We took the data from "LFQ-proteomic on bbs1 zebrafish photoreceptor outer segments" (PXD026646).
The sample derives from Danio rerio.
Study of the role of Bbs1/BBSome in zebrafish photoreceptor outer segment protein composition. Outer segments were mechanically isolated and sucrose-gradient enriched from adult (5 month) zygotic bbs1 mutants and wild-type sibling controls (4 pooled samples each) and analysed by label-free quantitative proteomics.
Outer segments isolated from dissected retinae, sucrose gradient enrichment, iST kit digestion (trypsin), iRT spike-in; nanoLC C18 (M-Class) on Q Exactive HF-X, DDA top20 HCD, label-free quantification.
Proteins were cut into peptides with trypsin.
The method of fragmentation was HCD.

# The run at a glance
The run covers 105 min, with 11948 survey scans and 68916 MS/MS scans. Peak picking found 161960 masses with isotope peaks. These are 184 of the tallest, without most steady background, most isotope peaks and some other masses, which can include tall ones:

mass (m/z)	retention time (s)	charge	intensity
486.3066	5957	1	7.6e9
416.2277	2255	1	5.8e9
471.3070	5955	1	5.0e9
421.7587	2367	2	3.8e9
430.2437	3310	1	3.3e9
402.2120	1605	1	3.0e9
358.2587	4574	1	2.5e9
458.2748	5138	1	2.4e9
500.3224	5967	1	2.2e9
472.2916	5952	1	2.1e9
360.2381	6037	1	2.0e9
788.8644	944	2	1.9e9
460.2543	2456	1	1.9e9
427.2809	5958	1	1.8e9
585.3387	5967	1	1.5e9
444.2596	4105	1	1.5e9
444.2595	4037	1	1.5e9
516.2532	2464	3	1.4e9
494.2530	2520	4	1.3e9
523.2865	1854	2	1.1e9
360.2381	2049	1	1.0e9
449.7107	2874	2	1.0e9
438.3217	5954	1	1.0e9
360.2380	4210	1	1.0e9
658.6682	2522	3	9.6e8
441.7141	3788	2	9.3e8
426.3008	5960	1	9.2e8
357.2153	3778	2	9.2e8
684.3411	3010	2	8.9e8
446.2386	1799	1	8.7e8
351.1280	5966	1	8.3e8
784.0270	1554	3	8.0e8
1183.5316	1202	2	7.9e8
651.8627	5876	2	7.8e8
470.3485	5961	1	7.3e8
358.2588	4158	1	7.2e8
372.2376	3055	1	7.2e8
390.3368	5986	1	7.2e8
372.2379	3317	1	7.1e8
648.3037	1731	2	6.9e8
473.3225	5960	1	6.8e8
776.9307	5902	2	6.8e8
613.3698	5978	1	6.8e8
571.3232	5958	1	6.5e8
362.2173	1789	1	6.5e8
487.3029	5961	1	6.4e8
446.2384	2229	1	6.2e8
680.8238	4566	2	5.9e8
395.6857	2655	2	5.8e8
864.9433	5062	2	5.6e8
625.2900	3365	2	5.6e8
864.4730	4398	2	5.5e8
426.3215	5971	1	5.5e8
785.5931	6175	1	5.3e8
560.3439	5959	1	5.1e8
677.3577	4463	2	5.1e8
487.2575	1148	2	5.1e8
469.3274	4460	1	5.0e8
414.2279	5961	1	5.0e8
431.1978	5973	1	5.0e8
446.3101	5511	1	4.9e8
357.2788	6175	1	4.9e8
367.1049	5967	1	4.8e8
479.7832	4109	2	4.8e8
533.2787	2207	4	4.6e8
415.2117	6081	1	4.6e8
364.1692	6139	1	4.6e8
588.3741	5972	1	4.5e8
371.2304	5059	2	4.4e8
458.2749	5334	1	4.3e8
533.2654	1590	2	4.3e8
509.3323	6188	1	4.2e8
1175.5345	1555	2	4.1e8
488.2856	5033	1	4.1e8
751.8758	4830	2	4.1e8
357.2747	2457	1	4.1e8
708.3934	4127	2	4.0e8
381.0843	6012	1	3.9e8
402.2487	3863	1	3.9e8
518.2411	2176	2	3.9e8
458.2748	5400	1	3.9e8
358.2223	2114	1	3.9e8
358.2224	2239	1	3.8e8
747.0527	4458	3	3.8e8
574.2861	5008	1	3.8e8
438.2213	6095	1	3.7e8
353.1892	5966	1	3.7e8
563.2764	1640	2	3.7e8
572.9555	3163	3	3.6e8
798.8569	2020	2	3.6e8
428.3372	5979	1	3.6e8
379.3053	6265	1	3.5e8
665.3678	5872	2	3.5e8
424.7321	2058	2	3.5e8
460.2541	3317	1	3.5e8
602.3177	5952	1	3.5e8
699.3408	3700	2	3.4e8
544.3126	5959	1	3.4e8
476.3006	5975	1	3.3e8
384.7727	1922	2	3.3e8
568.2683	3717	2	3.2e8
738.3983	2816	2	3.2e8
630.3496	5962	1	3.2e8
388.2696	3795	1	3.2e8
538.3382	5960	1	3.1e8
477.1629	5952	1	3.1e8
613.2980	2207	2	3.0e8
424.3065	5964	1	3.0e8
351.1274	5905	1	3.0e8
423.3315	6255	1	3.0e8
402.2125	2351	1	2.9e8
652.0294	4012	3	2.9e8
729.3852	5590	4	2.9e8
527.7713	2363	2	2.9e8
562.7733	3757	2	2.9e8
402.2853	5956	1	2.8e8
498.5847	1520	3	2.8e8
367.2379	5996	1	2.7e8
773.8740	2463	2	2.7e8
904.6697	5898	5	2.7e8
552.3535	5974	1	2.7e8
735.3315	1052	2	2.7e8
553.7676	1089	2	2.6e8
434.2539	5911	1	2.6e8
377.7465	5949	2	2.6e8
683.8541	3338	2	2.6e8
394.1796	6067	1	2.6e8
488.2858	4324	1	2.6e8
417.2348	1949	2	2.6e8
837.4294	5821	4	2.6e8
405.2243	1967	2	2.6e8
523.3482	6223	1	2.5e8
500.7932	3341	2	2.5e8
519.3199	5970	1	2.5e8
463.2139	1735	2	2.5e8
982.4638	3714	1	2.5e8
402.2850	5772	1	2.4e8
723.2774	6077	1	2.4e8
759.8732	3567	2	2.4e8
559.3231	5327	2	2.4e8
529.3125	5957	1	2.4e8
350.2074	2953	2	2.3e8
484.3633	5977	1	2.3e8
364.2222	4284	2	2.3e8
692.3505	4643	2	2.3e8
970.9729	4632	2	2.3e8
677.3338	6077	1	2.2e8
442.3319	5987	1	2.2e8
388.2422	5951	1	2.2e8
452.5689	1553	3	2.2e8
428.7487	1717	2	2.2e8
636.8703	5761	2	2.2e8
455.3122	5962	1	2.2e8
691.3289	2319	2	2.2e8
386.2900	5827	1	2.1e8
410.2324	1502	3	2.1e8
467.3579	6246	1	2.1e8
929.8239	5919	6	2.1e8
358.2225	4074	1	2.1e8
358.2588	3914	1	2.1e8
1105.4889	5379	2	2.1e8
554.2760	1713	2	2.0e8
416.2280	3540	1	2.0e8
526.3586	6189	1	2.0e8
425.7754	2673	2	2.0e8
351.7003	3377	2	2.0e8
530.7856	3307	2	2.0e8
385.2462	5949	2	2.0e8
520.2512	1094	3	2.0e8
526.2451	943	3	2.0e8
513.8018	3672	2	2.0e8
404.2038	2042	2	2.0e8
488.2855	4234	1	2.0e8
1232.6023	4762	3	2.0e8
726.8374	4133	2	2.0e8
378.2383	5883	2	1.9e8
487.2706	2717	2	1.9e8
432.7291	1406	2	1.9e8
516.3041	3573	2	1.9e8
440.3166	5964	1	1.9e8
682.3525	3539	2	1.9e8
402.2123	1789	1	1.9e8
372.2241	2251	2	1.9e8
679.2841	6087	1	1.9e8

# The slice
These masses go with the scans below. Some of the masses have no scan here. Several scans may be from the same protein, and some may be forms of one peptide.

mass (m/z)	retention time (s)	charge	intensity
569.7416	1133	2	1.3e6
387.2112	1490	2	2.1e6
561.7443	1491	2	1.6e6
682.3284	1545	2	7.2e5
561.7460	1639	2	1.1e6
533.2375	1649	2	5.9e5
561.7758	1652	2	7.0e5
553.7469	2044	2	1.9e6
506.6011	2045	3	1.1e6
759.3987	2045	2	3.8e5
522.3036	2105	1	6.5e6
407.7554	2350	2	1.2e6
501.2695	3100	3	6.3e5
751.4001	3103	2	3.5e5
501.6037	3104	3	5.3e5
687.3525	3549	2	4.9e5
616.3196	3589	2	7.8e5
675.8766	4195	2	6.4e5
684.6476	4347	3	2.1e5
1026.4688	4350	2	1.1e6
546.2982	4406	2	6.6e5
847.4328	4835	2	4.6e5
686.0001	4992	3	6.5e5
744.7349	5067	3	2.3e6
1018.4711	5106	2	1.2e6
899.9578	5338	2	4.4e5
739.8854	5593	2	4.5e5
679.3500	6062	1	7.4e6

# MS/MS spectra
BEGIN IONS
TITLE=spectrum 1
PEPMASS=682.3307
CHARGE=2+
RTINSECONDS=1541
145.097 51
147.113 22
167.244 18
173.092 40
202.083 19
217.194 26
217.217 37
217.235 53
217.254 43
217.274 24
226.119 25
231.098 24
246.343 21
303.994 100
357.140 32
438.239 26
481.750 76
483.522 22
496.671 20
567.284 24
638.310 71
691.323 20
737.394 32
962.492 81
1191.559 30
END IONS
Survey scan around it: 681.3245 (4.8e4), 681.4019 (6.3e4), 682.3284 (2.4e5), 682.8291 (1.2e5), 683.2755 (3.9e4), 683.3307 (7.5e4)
Peak assignments: 147.113 is y1 +K, 438.239 is y3 +YQ, 567.284 is y4 +E, 638.310 is y5 +A, 737.394 is y6 +V, 962.492 is y8 +PQ, 481.750 is y8²⁺, 1191.559 is y10 +DN, 173.092 is b2 +TA, 145.097 is a2, 226.119 is internal PQ
Candidate sequences:
  TADNPQVAEYQK, secure

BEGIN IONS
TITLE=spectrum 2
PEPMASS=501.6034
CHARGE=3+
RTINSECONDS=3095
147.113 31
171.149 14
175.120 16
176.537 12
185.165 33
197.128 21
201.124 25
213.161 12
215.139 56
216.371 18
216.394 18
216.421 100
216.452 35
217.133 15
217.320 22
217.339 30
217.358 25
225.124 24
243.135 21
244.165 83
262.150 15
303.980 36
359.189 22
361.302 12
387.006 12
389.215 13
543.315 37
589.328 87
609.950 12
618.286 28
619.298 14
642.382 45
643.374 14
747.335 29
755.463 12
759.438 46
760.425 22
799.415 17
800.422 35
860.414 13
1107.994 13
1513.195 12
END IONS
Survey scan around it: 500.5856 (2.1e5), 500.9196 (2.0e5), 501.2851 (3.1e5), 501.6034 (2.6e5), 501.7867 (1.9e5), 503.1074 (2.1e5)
Peak assignments: 147.113 is y1 +K, 244.165 is y2 +P, 359.189 is y3 +D, 618.286 is y5 +MQ, 747.335 is y6 +E, 860.414 is y7 +L, 543.315 is b5, 642.382 is b6 +V, 755.463 is b7 +L
Candidate sequences:
  KVESVVLEMQDPK picked at isotope +1, secure

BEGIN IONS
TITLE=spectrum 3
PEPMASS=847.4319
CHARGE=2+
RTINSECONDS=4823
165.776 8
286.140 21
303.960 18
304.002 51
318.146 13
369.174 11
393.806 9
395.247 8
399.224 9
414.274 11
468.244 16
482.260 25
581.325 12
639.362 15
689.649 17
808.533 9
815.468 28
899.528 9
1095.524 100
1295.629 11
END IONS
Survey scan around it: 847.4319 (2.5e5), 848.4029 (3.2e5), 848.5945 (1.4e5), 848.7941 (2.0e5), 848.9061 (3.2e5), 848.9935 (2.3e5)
Peak assignments: 1095.524 is y9, 1295.629 is y11 +TV, 286.140 is b3 +DAV, 399.224 is b4 +I, 482.260 is b5-H2O, 581.325 is b6-H2O
Candidate sequences:
  DAVITVPAYFNQAER, uncertain

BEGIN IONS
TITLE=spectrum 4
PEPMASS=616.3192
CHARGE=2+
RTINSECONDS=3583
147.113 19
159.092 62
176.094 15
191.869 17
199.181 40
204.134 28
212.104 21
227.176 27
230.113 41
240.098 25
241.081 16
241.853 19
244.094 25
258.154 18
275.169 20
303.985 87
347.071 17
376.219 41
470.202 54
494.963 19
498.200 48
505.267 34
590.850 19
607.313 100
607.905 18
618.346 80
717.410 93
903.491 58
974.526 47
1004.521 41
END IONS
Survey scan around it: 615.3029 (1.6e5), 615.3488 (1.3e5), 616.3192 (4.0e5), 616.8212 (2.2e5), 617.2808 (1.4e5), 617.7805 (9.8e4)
Peak assignments: 147.113 is y1 +K, 204.134 is y2 +G, 275.169 is y3 +A, 376.219 is y4 +T, 505.267 is y5 +E, 618.346 is y6 +L, 717.410 is y7 +V, 903.491 is y8 +W, 974.526 is y9 +A, 240.098 is b2-H2O, 241.081 is b2-NH3, 498.200 is b4-NH3, 230.113 is a2, 607.313 is p-H2O²⁺, 159.092 is immonium W
Candidate sequences:
  QEAWVLETAGK, secure

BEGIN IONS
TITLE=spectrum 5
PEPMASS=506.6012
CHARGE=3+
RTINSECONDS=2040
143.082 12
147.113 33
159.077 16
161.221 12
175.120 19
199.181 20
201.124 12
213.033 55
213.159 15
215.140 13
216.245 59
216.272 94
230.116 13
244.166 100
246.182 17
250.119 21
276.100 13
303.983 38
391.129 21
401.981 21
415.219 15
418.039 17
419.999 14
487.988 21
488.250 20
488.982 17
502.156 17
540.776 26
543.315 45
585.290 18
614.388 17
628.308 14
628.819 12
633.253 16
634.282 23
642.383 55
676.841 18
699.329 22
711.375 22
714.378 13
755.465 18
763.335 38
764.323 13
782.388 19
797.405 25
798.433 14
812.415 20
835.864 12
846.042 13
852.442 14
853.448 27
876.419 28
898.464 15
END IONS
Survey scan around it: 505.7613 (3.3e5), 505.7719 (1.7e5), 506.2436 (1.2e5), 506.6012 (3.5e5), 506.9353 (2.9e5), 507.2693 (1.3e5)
Peak assignments: 147.113 is y1 +K, 244.166 is y2 +P, 634.282 is y5 +M[Oxidation]QD, 763.335 is y6 +E, 876.419 is y7 +L, 488.250 is y8²⁺ +V, 543.315 is b5, 642.383 is b6 +V, 755.465 is b7 +L, 699.329 is y6-CH4SO, 812.415 is y7-CH4SO, 628.819 is b11-H2O²⁺, 614.388 is a6, 391.129 is internal M[Oxidation]QD, 415.219 is internal VESV
Candidate sequences:
  KVESVVLEM[Oxidation]QDPK, secure

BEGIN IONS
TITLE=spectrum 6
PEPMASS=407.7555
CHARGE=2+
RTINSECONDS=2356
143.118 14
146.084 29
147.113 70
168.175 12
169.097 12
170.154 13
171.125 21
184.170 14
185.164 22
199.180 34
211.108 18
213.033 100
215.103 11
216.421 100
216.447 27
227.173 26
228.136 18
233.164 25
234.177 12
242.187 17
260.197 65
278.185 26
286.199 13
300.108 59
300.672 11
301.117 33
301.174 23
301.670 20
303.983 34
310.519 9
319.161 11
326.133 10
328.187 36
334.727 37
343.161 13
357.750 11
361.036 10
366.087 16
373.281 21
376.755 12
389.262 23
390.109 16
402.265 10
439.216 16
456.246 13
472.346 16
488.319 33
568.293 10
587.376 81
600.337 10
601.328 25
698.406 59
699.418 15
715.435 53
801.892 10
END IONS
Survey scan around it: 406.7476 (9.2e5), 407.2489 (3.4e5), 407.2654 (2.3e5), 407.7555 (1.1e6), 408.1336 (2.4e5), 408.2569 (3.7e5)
Peak assignments: 147.113 is y1 +K, 260.197 is y2 +L, 373.281 is y3 +L, 472.346 is y4 +V, 587.376 is y5 +D, 715.435 is y6 +Q, 228.136 is b2 +VQ, 343.161 is b3 +D, 242.187 is y2-H2O, 698.406 is y6-NH3, 211.108 is b2-NH3, 326.133 is b3-NH3, 328.187 is internal DVL, 456.246 is internal QDVL
Candidate sequences:
  VQDVLLK, secure

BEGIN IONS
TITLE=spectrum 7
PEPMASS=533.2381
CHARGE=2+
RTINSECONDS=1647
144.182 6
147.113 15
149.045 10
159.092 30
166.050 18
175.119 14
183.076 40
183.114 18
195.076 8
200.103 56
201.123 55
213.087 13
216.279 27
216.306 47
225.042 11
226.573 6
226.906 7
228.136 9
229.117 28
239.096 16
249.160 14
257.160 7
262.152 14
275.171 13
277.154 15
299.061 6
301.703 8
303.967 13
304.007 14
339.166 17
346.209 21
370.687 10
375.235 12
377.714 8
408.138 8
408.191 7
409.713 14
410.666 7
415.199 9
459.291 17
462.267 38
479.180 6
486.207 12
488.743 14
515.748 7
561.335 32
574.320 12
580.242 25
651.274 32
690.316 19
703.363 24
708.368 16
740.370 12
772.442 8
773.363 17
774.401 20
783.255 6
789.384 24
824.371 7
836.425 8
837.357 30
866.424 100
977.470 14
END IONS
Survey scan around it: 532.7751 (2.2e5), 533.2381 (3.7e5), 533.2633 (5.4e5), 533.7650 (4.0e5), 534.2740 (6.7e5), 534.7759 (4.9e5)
Peak assignments: 147.113 is y1 +K, 408.191 is y3 +M[Oxidation]N, 580.242 is y5 +GD, 651.274 is y6 +A, 837.357 is y7 +W, 229.117 is b2 +VE, 415.199 is b3 +W, 773.363 is y7-CH4SO, 410.666 is y7-NH3²⁺, 201.123 is a2, 159.092 is immonium W
Candidate sequences:
  VEWAGDM[Oxidation]NK, secure
Further peaks fit a co-eluting peptide: EVQM[Oxidation]VSSIR (2+), giving 175.119 is y1, 375.235 is y3, 462.267 is y4, 561.335 is y5, 690.316 is b6, 708.368 is y6, 836.425 is y7

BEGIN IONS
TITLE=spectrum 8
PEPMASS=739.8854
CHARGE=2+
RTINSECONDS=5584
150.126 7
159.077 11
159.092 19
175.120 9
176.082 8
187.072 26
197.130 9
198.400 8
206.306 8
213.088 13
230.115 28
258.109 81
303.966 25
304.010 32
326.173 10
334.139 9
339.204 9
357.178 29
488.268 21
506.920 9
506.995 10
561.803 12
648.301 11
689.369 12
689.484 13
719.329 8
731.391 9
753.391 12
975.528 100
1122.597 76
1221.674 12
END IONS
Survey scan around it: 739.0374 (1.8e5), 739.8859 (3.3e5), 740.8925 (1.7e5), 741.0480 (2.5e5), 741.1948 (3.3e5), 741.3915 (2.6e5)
Peak assignments: 175.120 is y1 +R, 975.528 is y8, 488.268 is y8²⁺, 1122.597 is y9 +F, 561.803 is y9²⁺, 1221.674 is y10 +V, 187.072 is b2 +DA, 258.109 is b3 +A, 357.178 is b4 +V, 159.077 is a2, 230.115 is a3, 339.204 is internal PIQ
Candidate sequences:
  DAAVFPIQVEFSR, probable

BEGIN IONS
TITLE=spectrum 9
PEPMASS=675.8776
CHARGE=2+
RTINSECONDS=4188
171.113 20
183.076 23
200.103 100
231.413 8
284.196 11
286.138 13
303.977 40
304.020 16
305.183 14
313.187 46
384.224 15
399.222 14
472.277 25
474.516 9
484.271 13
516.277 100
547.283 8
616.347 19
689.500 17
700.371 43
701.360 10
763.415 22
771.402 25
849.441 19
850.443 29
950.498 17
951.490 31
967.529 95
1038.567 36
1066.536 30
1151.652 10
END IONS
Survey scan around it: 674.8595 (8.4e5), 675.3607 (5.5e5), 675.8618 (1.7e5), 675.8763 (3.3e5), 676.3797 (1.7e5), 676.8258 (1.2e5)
Peak assignments: 472.277 is y4, 700.371 is y6 +PM, 771.402 is y7 +A, 967.529 is y9 +PV, 484.271 is y9²⁺, 1038.567 is y10 +A, 1151.652 is y11 +I, 200.103 is b2 +AQ, 313.187 is b3 +I, 384.224 is b4 +A, 950.498 is y9-NH3, 183.076 is b2-NH3, 171.113 is internal VA
Candidate sequences:
  AQIAPVAPMPDLK, secure

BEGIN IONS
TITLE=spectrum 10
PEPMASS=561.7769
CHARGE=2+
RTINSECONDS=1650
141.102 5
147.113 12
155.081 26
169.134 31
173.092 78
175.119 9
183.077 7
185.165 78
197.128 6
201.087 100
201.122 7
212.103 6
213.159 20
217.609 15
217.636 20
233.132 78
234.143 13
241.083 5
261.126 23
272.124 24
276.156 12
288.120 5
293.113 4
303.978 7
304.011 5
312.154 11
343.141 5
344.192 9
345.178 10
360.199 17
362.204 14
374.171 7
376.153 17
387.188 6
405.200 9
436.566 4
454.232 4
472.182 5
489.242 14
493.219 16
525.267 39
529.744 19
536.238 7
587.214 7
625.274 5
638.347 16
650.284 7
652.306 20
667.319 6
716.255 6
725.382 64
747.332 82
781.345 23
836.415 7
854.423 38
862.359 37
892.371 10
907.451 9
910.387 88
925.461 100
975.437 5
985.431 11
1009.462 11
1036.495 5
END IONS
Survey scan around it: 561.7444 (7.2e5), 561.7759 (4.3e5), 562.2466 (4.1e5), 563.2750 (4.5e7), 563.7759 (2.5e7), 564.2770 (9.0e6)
Peak assignments: 175.119 is y1 +R, 360.199 is y3 +GQ, 489.242 is y4 +E, 652.306 is y5 +Y, 781.345 is y6 +E, 910.387 is y7 +E, 1009.462 is y8 +V, 213.159 is b2 +LV, 892.371 is y7-H2O, 185.165 is a2
Candidate sequences:
  LVEEYEGQR, secure
Further peaks fit a co-eluting peptide: M[Oxidation]IDPNMEEK (2+), giving 147.113 is y1, 261.126 is b2, 276.156 is y2, 376.153 is b3, 405.200 is y3, 536.238 is y4, 650.284 is y5, 747.332 is y6, 862.359 is y7

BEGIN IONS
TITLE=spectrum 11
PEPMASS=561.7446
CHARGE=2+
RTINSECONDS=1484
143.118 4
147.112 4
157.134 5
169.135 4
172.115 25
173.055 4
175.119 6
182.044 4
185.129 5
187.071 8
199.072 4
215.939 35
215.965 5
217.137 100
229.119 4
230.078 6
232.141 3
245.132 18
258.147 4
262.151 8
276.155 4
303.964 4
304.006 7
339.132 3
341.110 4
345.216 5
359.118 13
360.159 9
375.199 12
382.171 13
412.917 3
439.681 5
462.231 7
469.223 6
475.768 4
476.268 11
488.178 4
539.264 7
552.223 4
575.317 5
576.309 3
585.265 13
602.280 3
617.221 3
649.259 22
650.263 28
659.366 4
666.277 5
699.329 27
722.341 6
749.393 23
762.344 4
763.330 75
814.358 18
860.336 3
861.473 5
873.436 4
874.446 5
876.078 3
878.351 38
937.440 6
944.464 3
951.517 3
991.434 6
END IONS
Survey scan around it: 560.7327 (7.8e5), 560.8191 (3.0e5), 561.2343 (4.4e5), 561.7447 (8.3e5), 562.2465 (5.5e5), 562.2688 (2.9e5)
Peak assignments: 147.112 is y1 +K, 276.155 is y2 +E, 552.223 is y4 +M[Oxidation]E, 666.277 is y5 +N, 763.330 is y6 +P, 382.171 is y6²⁺, 878.351 is y7 +D, 439.681 is y7²⁺, 991.434 is y8 +I, 245.132 is b2 +MI, 360.159 is b3 +D, 258.147 is y2-H2O, 602.280 is y5-CH4SO, 649.259 is y5-NH3, 699.329 is y6-CH4SO, 814.358 is y7-CH4SO, 860.336 is y7-H2O, 217.137 is a2, 229.119 is internal ID, 488.178 is internal PNM[Oxidation]E, 617.221 is internal PNM[Oxidation]EE
Candidate sequences:
  MIDPNM[Oxidation]EEK, secure

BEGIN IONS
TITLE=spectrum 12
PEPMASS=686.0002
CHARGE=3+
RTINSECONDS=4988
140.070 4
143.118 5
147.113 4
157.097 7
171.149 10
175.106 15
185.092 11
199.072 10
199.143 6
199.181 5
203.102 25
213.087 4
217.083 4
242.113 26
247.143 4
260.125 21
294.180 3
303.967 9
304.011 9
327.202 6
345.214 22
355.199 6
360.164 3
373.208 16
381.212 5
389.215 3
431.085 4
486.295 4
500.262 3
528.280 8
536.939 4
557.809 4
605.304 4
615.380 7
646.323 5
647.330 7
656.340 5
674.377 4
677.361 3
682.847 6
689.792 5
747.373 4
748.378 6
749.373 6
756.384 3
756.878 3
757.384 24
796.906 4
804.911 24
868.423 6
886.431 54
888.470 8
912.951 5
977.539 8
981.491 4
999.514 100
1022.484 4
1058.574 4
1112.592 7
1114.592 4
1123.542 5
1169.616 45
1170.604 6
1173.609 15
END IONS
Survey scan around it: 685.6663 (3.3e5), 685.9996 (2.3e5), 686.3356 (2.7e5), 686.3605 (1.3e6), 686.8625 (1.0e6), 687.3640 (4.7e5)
Peak assignments: 389.215 is y3 +VDR, 615.380 is y5 +LL, 977.539 is y8 +NTF, 1114.592 is y9 +H, 557.809 is y9²⁺, 682.847 is y11²⁺ +SY, 756.384 is y12²⁺ +F, 804.911 is y13²⁺ +P, 912.951 is y15²⁺ +SE, 747.373 is y12-H2O²⁺, 213.087 is b2-H2O, 203.102 is a2
Candidate sequences:
  ETSEPFSYHNTFLLVDR picked at isotope +1, probable

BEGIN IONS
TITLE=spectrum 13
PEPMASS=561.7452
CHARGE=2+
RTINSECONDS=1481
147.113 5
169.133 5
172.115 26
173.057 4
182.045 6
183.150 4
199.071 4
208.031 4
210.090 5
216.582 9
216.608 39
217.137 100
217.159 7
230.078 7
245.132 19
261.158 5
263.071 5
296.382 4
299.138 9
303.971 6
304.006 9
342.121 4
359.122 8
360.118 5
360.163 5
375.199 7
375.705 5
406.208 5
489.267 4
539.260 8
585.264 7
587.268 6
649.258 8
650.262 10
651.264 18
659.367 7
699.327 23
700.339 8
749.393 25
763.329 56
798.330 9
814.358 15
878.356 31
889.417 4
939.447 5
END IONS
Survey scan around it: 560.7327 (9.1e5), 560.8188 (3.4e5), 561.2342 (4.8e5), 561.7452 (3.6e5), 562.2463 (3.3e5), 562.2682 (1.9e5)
The same precursor as scan 11 and at about the same time. Recurring here: scan 11's b2, b3, y1, y6 and y7.
Peak assignments: 147.113 is y1 +K, 763.329 is y6, 878.356 is y7 +D, 245.132 is b2 +MI, 360.163 is b3 +D, 699.327 is y6-CH4SO, 814.358 is y7-CH4SO, 217.137 is a2
Candidate sequences:
  MIDPNM[Oxidation]EEK, probable

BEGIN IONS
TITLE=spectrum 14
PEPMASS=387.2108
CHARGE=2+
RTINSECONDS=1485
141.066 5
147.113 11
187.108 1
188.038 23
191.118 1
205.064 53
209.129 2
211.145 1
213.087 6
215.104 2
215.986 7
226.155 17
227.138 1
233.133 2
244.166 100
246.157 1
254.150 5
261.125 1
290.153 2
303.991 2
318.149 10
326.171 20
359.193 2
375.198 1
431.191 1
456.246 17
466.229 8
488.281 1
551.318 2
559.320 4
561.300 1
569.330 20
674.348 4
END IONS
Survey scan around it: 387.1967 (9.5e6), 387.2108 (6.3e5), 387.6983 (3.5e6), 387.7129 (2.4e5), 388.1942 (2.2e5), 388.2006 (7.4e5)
Peak assignments: 246.157 is y2 +AR, 375.198 is y3 +E, 488.281 is y4 +L, 559.320 is y5 +A, 674.348 is y6 +D, 215.104 is b2 +VD, 187.108 is a2
Candidate sequences:
  VDALEAR, probable

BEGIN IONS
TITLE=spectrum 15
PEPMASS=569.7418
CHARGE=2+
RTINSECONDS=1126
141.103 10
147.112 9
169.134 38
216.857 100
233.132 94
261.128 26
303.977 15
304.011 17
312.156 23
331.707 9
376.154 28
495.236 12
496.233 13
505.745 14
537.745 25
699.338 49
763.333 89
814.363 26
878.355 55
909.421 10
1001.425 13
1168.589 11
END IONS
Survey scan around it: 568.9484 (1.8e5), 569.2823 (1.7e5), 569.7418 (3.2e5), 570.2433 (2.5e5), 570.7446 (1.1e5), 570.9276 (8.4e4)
Compared with scan 13, the neutral mass is about 15.99 Da heavier. Recurring here: scan 13's y1, y6 and y7. Shifted by that mass: scan 13's b2 to 261.128, b3 to 376.154.
Peak assignments: 147.112 is y1 +K, 763.333 is y6, 878.355 is y7 +D, 496.233 is y8²⁺ +I, 261.128 is b2 +M[Oxidation]I, 376.154 is b3 +D, 814.363 is y7-CH4SO, 312.156 is b3-CH4SO, 233.132 is a2, 537.745 is p-CH4SO²⁺
Candidate sequences:
  M[Oxidation]IDPNM[Oxidation]EEK, secure

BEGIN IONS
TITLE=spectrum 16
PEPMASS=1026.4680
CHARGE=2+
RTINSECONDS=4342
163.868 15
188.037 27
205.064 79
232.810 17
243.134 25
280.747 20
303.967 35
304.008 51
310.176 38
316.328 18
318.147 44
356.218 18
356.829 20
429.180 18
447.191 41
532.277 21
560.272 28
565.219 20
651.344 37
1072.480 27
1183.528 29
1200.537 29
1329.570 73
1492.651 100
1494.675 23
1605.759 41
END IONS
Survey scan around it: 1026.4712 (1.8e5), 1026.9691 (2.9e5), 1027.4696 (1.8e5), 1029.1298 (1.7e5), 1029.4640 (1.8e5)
Peak assignments: 310.176 is y2 +YK, 651.344 is y5 +NNL, 1072.480 is y8 +EEY, 1200.537 is y9 +Q, 1329.570 is y10 +E, 1492.651 is y11 +Y, 1605.759 is y12 +L, 205.064 is b2 +GM[Oxidation], 318.147 is b3 +L, 447.191 is b4 +E, 560.272 is b5 +L, 1183.528 is y9-NH3, 429.180 is b4-H2O, 532.277 is a5, 243.134 is internal LE, 356.218 is internal LEL
Candidate sequences:
  GM[Oxidation]LELYEQEEYNNLYK, secure

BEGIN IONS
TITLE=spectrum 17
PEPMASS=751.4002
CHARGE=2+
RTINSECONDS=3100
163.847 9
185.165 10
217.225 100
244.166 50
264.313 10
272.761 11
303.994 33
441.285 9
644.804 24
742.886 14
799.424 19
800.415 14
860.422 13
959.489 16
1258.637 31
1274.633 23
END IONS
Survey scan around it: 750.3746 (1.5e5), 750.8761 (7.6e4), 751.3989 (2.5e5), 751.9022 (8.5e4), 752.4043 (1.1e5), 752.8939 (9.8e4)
Peak assignments: 244.166 is y2 +PK, 860.422 is y7, 959.489 is y8 +V, 1274.633 is y11 +ESV, 1258.637 is b11, 742.886 is p-NH3²⁺
Candidate sequences:
  KVESVVLEMQDPK, probable

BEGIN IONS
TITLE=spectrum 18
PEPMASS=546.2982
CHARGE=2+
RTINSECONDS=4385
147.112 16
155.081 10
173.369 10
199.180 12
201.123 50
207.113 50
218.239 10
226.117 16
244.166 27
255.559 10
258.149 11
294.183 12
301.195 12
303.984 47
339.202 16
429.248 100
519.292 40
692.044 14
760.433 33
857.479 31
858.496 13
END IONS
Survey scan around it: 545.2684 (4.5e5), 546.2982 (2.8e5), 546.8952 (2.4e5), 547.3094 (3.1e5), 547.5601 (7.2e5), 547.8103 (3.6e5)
Peak assignments: 147.112 is y1 +K, 294.183 is y2 +F, 519.292 is y4 +PQ, 760.433 is y7 +GAL, 857.479 is y8 +P, 429.248 is y8²⁺, 207.113 is a2, 155.081 is internal PG, 226.117 is internal PQ, 339.202 is internal LPQ
Candidate sequences:
  SFPGALPQFK, secure

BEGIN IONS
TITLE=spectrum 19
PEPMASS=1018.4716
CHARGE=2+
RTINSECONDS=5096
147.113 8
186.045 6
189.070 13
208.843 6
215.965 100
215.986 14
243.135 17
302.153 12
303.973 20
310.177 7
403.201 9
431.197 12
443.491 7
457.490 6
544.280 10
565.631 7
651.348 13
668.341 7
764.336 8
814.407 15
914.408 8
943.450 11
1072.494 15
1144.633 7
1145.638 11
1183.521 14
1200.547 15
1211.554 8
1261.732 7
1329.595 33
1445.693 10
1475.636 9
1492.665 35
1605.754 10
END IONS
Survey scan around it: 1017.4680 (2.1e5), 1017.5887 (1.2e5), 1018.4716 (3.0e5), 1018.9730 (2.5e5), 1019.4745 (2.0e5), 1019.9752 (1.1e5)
Compared with scan 16, this peptide measures about 15.99 Da lighter. The peaks in common include scan 16's y2, y5, y8, y9, y10, y11 and y12. Shifted by that mass: that scan's b2 to 189.070, b3 to 302.153, b4 to 431.197, b5 to 544.280.
Peak assignments: 147.113 is y1 +K, 310.177 is y2 +Y, 651.348 is y5 +NNL, 814.407 is y6 +Y, 943.450 is y7 +E, 1072.494 is y8 +E, 1200.547 is y9 +Q, 1329.595 is y10 +E, 1492.665 is y11 +Y, 1605.754 is y12 +L, 189.070 is b2 +GM, 302.153 is b3 +L, 431.197 is b4 +E, 544.280 is b5 +L, 1183.521 is y9-NH3, 1475.636 is y11-NH3, 403.201 is a4, 243.135 is internal LE
Candidate sequences:
  GMLELYEQEEYNNLYK, secure

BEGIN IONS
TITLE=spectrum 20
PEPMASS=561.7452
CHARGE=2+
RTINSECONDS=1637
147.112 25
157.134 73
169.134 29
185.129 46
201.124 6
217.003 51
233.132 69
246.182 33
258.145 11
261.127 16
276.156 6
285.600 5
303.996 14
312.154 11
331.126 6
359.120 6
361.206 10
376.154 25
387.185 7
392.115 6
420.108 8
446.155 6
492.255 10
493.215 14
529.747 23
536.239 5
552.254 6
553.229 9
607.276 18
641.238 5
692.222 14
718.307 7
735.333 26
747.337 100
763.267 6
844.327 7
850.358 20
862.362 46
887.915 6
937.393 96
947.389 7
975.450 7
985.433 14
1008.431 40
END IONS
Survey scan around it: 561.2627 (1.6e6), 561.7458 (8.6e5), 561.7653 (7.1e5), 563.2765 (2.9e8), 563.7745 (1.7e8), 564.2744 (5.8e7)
Relative to scan 15, this peptide measures about 15.99 Da lighter. Shared peaks include scan 15's b2, b3 and y1. Shifted by that mass: scan 15's y6 to 747.337, y7 to 862.362.
Peak assignments: 147.112 is y1 +K, 276.156 is y2 +E, 536.239 is y4 +ME, 747.337 is y6 +PN, 862.362 is y7 +D, 975.450 is y8 +I, 261.127 is b2 +M[Oxidation]I, 376.154 is b3 +D, 258.145 is y2-H2O, 387.185 is y3-H2O, 312.154 is b3-CH4SO, 233.132 is a2, 529.747 is p-CH4SO²⁺, 553.229 is p-NH3²⁺
Candidate sequences:
  M[Oxidation]IDPNMEEK, secure
Further peaks fit a co-eluting peptide: LASDQDMDVK (2+), giving 185.129 is b2, 246.182 is y2, 361.206 is y3, 607.276 is y5, 735.333 is y6, 850.358 is y7, 937.393 is y8, 1008.431 is y9

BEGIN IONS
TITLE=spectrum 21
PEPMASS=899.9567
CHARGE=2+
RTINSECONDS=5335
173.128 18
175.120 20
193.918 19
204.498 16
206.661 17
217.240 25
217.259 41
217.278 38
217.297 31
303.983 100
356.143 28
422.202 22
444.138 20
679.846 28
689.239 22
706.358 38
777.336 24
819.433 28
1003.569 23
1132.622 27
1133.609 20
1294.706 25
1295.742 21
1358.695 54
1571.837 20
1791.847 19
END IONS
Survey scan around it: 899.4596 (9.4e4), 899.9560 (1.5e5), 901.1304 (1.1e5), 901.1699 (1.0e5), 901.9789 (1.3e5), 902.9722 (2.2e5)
Peak assignments: 175.120 is y1 +R, 706.358 is y6, 819.433 is y7 +L, 1003.569 is y9 +AL, 1132.622 is y10 +E, 1358.695 is y12 +PE, 679.846 is y12²⁺, 1571.837 is y14 +VN, 1294.706 is y12-CH4SO, 422.202 is b4-H2O, 777.336 is b7-H2O
Candidate sequences:
  EPVNPEEALLGM[Oxidation]DLVR picked at isotope +1, probable

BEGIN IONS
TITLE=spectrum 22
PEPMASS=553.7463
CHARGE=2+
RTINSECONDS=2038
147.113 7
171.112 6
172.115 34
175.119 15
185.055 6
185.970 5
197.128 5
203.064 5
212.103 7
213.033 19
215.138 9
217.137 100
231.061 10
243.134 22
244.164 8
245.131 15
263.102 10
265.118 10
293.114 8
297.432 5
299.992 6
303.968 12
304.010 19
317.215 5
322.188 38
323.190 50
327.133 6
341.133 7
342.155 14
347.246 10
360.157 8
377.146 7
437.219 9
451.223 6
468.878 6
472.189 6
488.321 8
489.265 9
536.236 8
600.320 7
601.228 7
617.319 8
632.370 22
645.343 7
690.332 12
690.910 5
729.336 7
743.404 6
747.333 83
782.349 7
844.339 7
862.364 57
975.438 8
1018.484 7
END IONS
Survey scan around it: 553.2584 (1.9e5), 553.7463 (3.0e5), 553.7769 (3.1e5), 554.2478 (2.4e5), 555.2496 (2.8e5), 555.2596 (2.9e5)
Against scan 11, the neutral mass is about 16.00 Da lighter. Recurring here: scan 11's b2, b3 and y1. Shifted by that mass: scan 11's y4 to 536.236, y6 to 747.333, y7 to 862.364, y8 to 975.438.
Peak assignments: 147.113 is y1 +K, 536.236 is y4 +MEE, 747.333 is y6 +PN, 862.364 is y7 +D, 975.438 is y8 +I, 245.131 is b2 +MI, 360.157 is b3 +D, 844.339 is y7-H2O, 217.137 is a2, 601.228 is internal PNMEE
Candidate sequences:
  MIDPNMEEK, secure

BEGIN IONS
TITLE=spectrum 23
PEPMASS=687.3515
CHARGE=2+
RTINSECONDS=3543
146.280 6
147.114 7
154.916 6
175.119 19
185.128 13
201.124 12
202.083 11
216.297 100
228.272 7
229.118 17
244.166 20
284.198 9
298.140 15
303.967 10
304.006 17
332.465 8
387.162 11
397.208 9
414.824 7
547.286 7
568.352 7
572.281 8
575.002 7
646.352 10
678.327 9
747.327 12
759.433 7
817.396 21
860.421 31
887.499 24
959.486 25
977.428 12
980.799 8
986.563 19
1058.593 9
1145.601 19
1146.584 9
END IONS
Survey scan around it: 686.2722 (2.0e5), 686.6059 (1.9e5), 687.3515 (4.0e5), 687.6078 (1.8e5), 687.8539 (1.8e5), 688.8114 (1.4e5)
Against scan 17, the neutral mass is about 128.10 Da lighter. The peaks in common include that scan's y2, y7 and y8.
Peak assignments: 147.114 is y1 +K, 244.166 is y2 +P, 747.327 is y6, 860.421 is y7 +L, 959.486 is y8 +V, 1145.601 is y10 +SV, 229.118 is b2 +VE, 298.140 is b3-H2O, 397.208 is b4-H2O, 201.124 is a2
Candidate sequences:
  VESVVLEMQDPK, probable
Further peaks fit a co-eluting peptide: SNNAVQLVETAAR (2+), giving 175.119 is y1, 202.083 is b2, 387.162 is b4, 547.286 is y5, 646.352 is y6, 759.433 is y7, 887.499 is y8, 986.563 is y9

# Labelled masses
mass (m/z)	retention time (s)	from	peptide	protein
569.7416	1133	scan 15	M[Oxidation]IDPNM[Oxidation]EEK	rgs9b
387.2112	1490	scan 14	VDALEAR	rgs9b
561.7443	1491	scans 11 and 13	MIDPNM[Oxidation]EEK	rgs9b
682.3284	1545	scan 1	TADNPQVAEYQK	hyou1
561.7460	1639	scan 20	M[Oxidation]IDPNMEEK	rgs9b
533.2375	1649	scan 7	VEWAGDM[Oxidation]NK	mpzl1l
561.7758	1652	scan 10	LVEEYEGQR	abhd16a
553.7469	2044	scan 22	MIDPNMEEK	rgs9b
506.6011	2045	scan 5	KVESVVLEM[Oxidation]QDPK	rgs9b
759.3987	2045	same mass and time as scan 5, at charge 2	KVESVVLEM[Oxidation]QDPK	rgs9b
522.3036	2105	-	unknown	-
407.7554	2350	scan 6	VQDVLLK	hyou1
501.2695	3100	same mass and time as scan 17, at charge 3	KVESVVLEMQDPK	rgs9b
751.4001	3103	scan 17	KVESVVLEMQDPK	rgs9b
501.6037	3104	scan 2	KVESVVLEMQDPK picked at isotope +1	rgs9b
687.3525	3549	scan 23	VESVVLEMQDPK	rgs9b
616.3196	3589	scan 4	QEAWVLETAGK	scrn2
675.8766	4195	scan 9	AQIAPVAPMPDLK	maptb
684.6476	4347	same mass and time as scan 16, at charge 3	GM[Oxidation]LELYEQEEYNNLYK	rgs9b
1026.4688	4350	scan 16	GM[Oxidation]LELYEQEEYNNLYK	rgs9b
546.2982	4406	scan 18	SFPGALPQFK	mpzl1l
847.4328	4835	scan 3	DAVITVPAYFNQAER (uncertain)	hyou1, if the peptide is right
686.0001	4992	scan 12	ETSEPFSYHNTFLLVDR picked at isotope +1	scrn2
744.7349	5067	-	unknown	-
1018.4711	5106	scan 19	GMLELYEQEEYNNLYK	rgs9b
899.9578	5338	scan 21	EPVNPEEALLGM[Oxidation]DLVR picked at isotope +1	scrn2
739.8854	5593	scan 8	DAAVFPIQVEFSR	hyou1
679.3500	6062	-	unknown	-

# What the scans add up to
- Scans 1, 6 and 8: 3 peptides of Hypoxia up-regulated protein 1 (hyou1, Q7ZUW2). These scans cover residues 99-110, 382-388 and 429-441 of its 980 residues. Scan 3 may belong here too.
- Scans 2, 5, 11, 13, 14, 15, 16, 17, 19, 20, 22 and 23: 5 peptides of Regulator of G-protein signaling 9 (rgs9b, A0A8M9PWJ6). These scans cover residues 22-34, 68-74, 137-152 and 211-219 of its 661 residues.
- Scans 4, 12 and 21: 3 peptides of Secernin-2 (scrn2, Q5TYS5). These scans cover residues 100-115 and 146-173 of its 415 residues.
- Scans 7 and 18: 2 peptides of Myelin protein zero-like 1 like (mpzl1l, E7F7T2). These scans cover residues 90-99 and 102-110 of its 264 residues.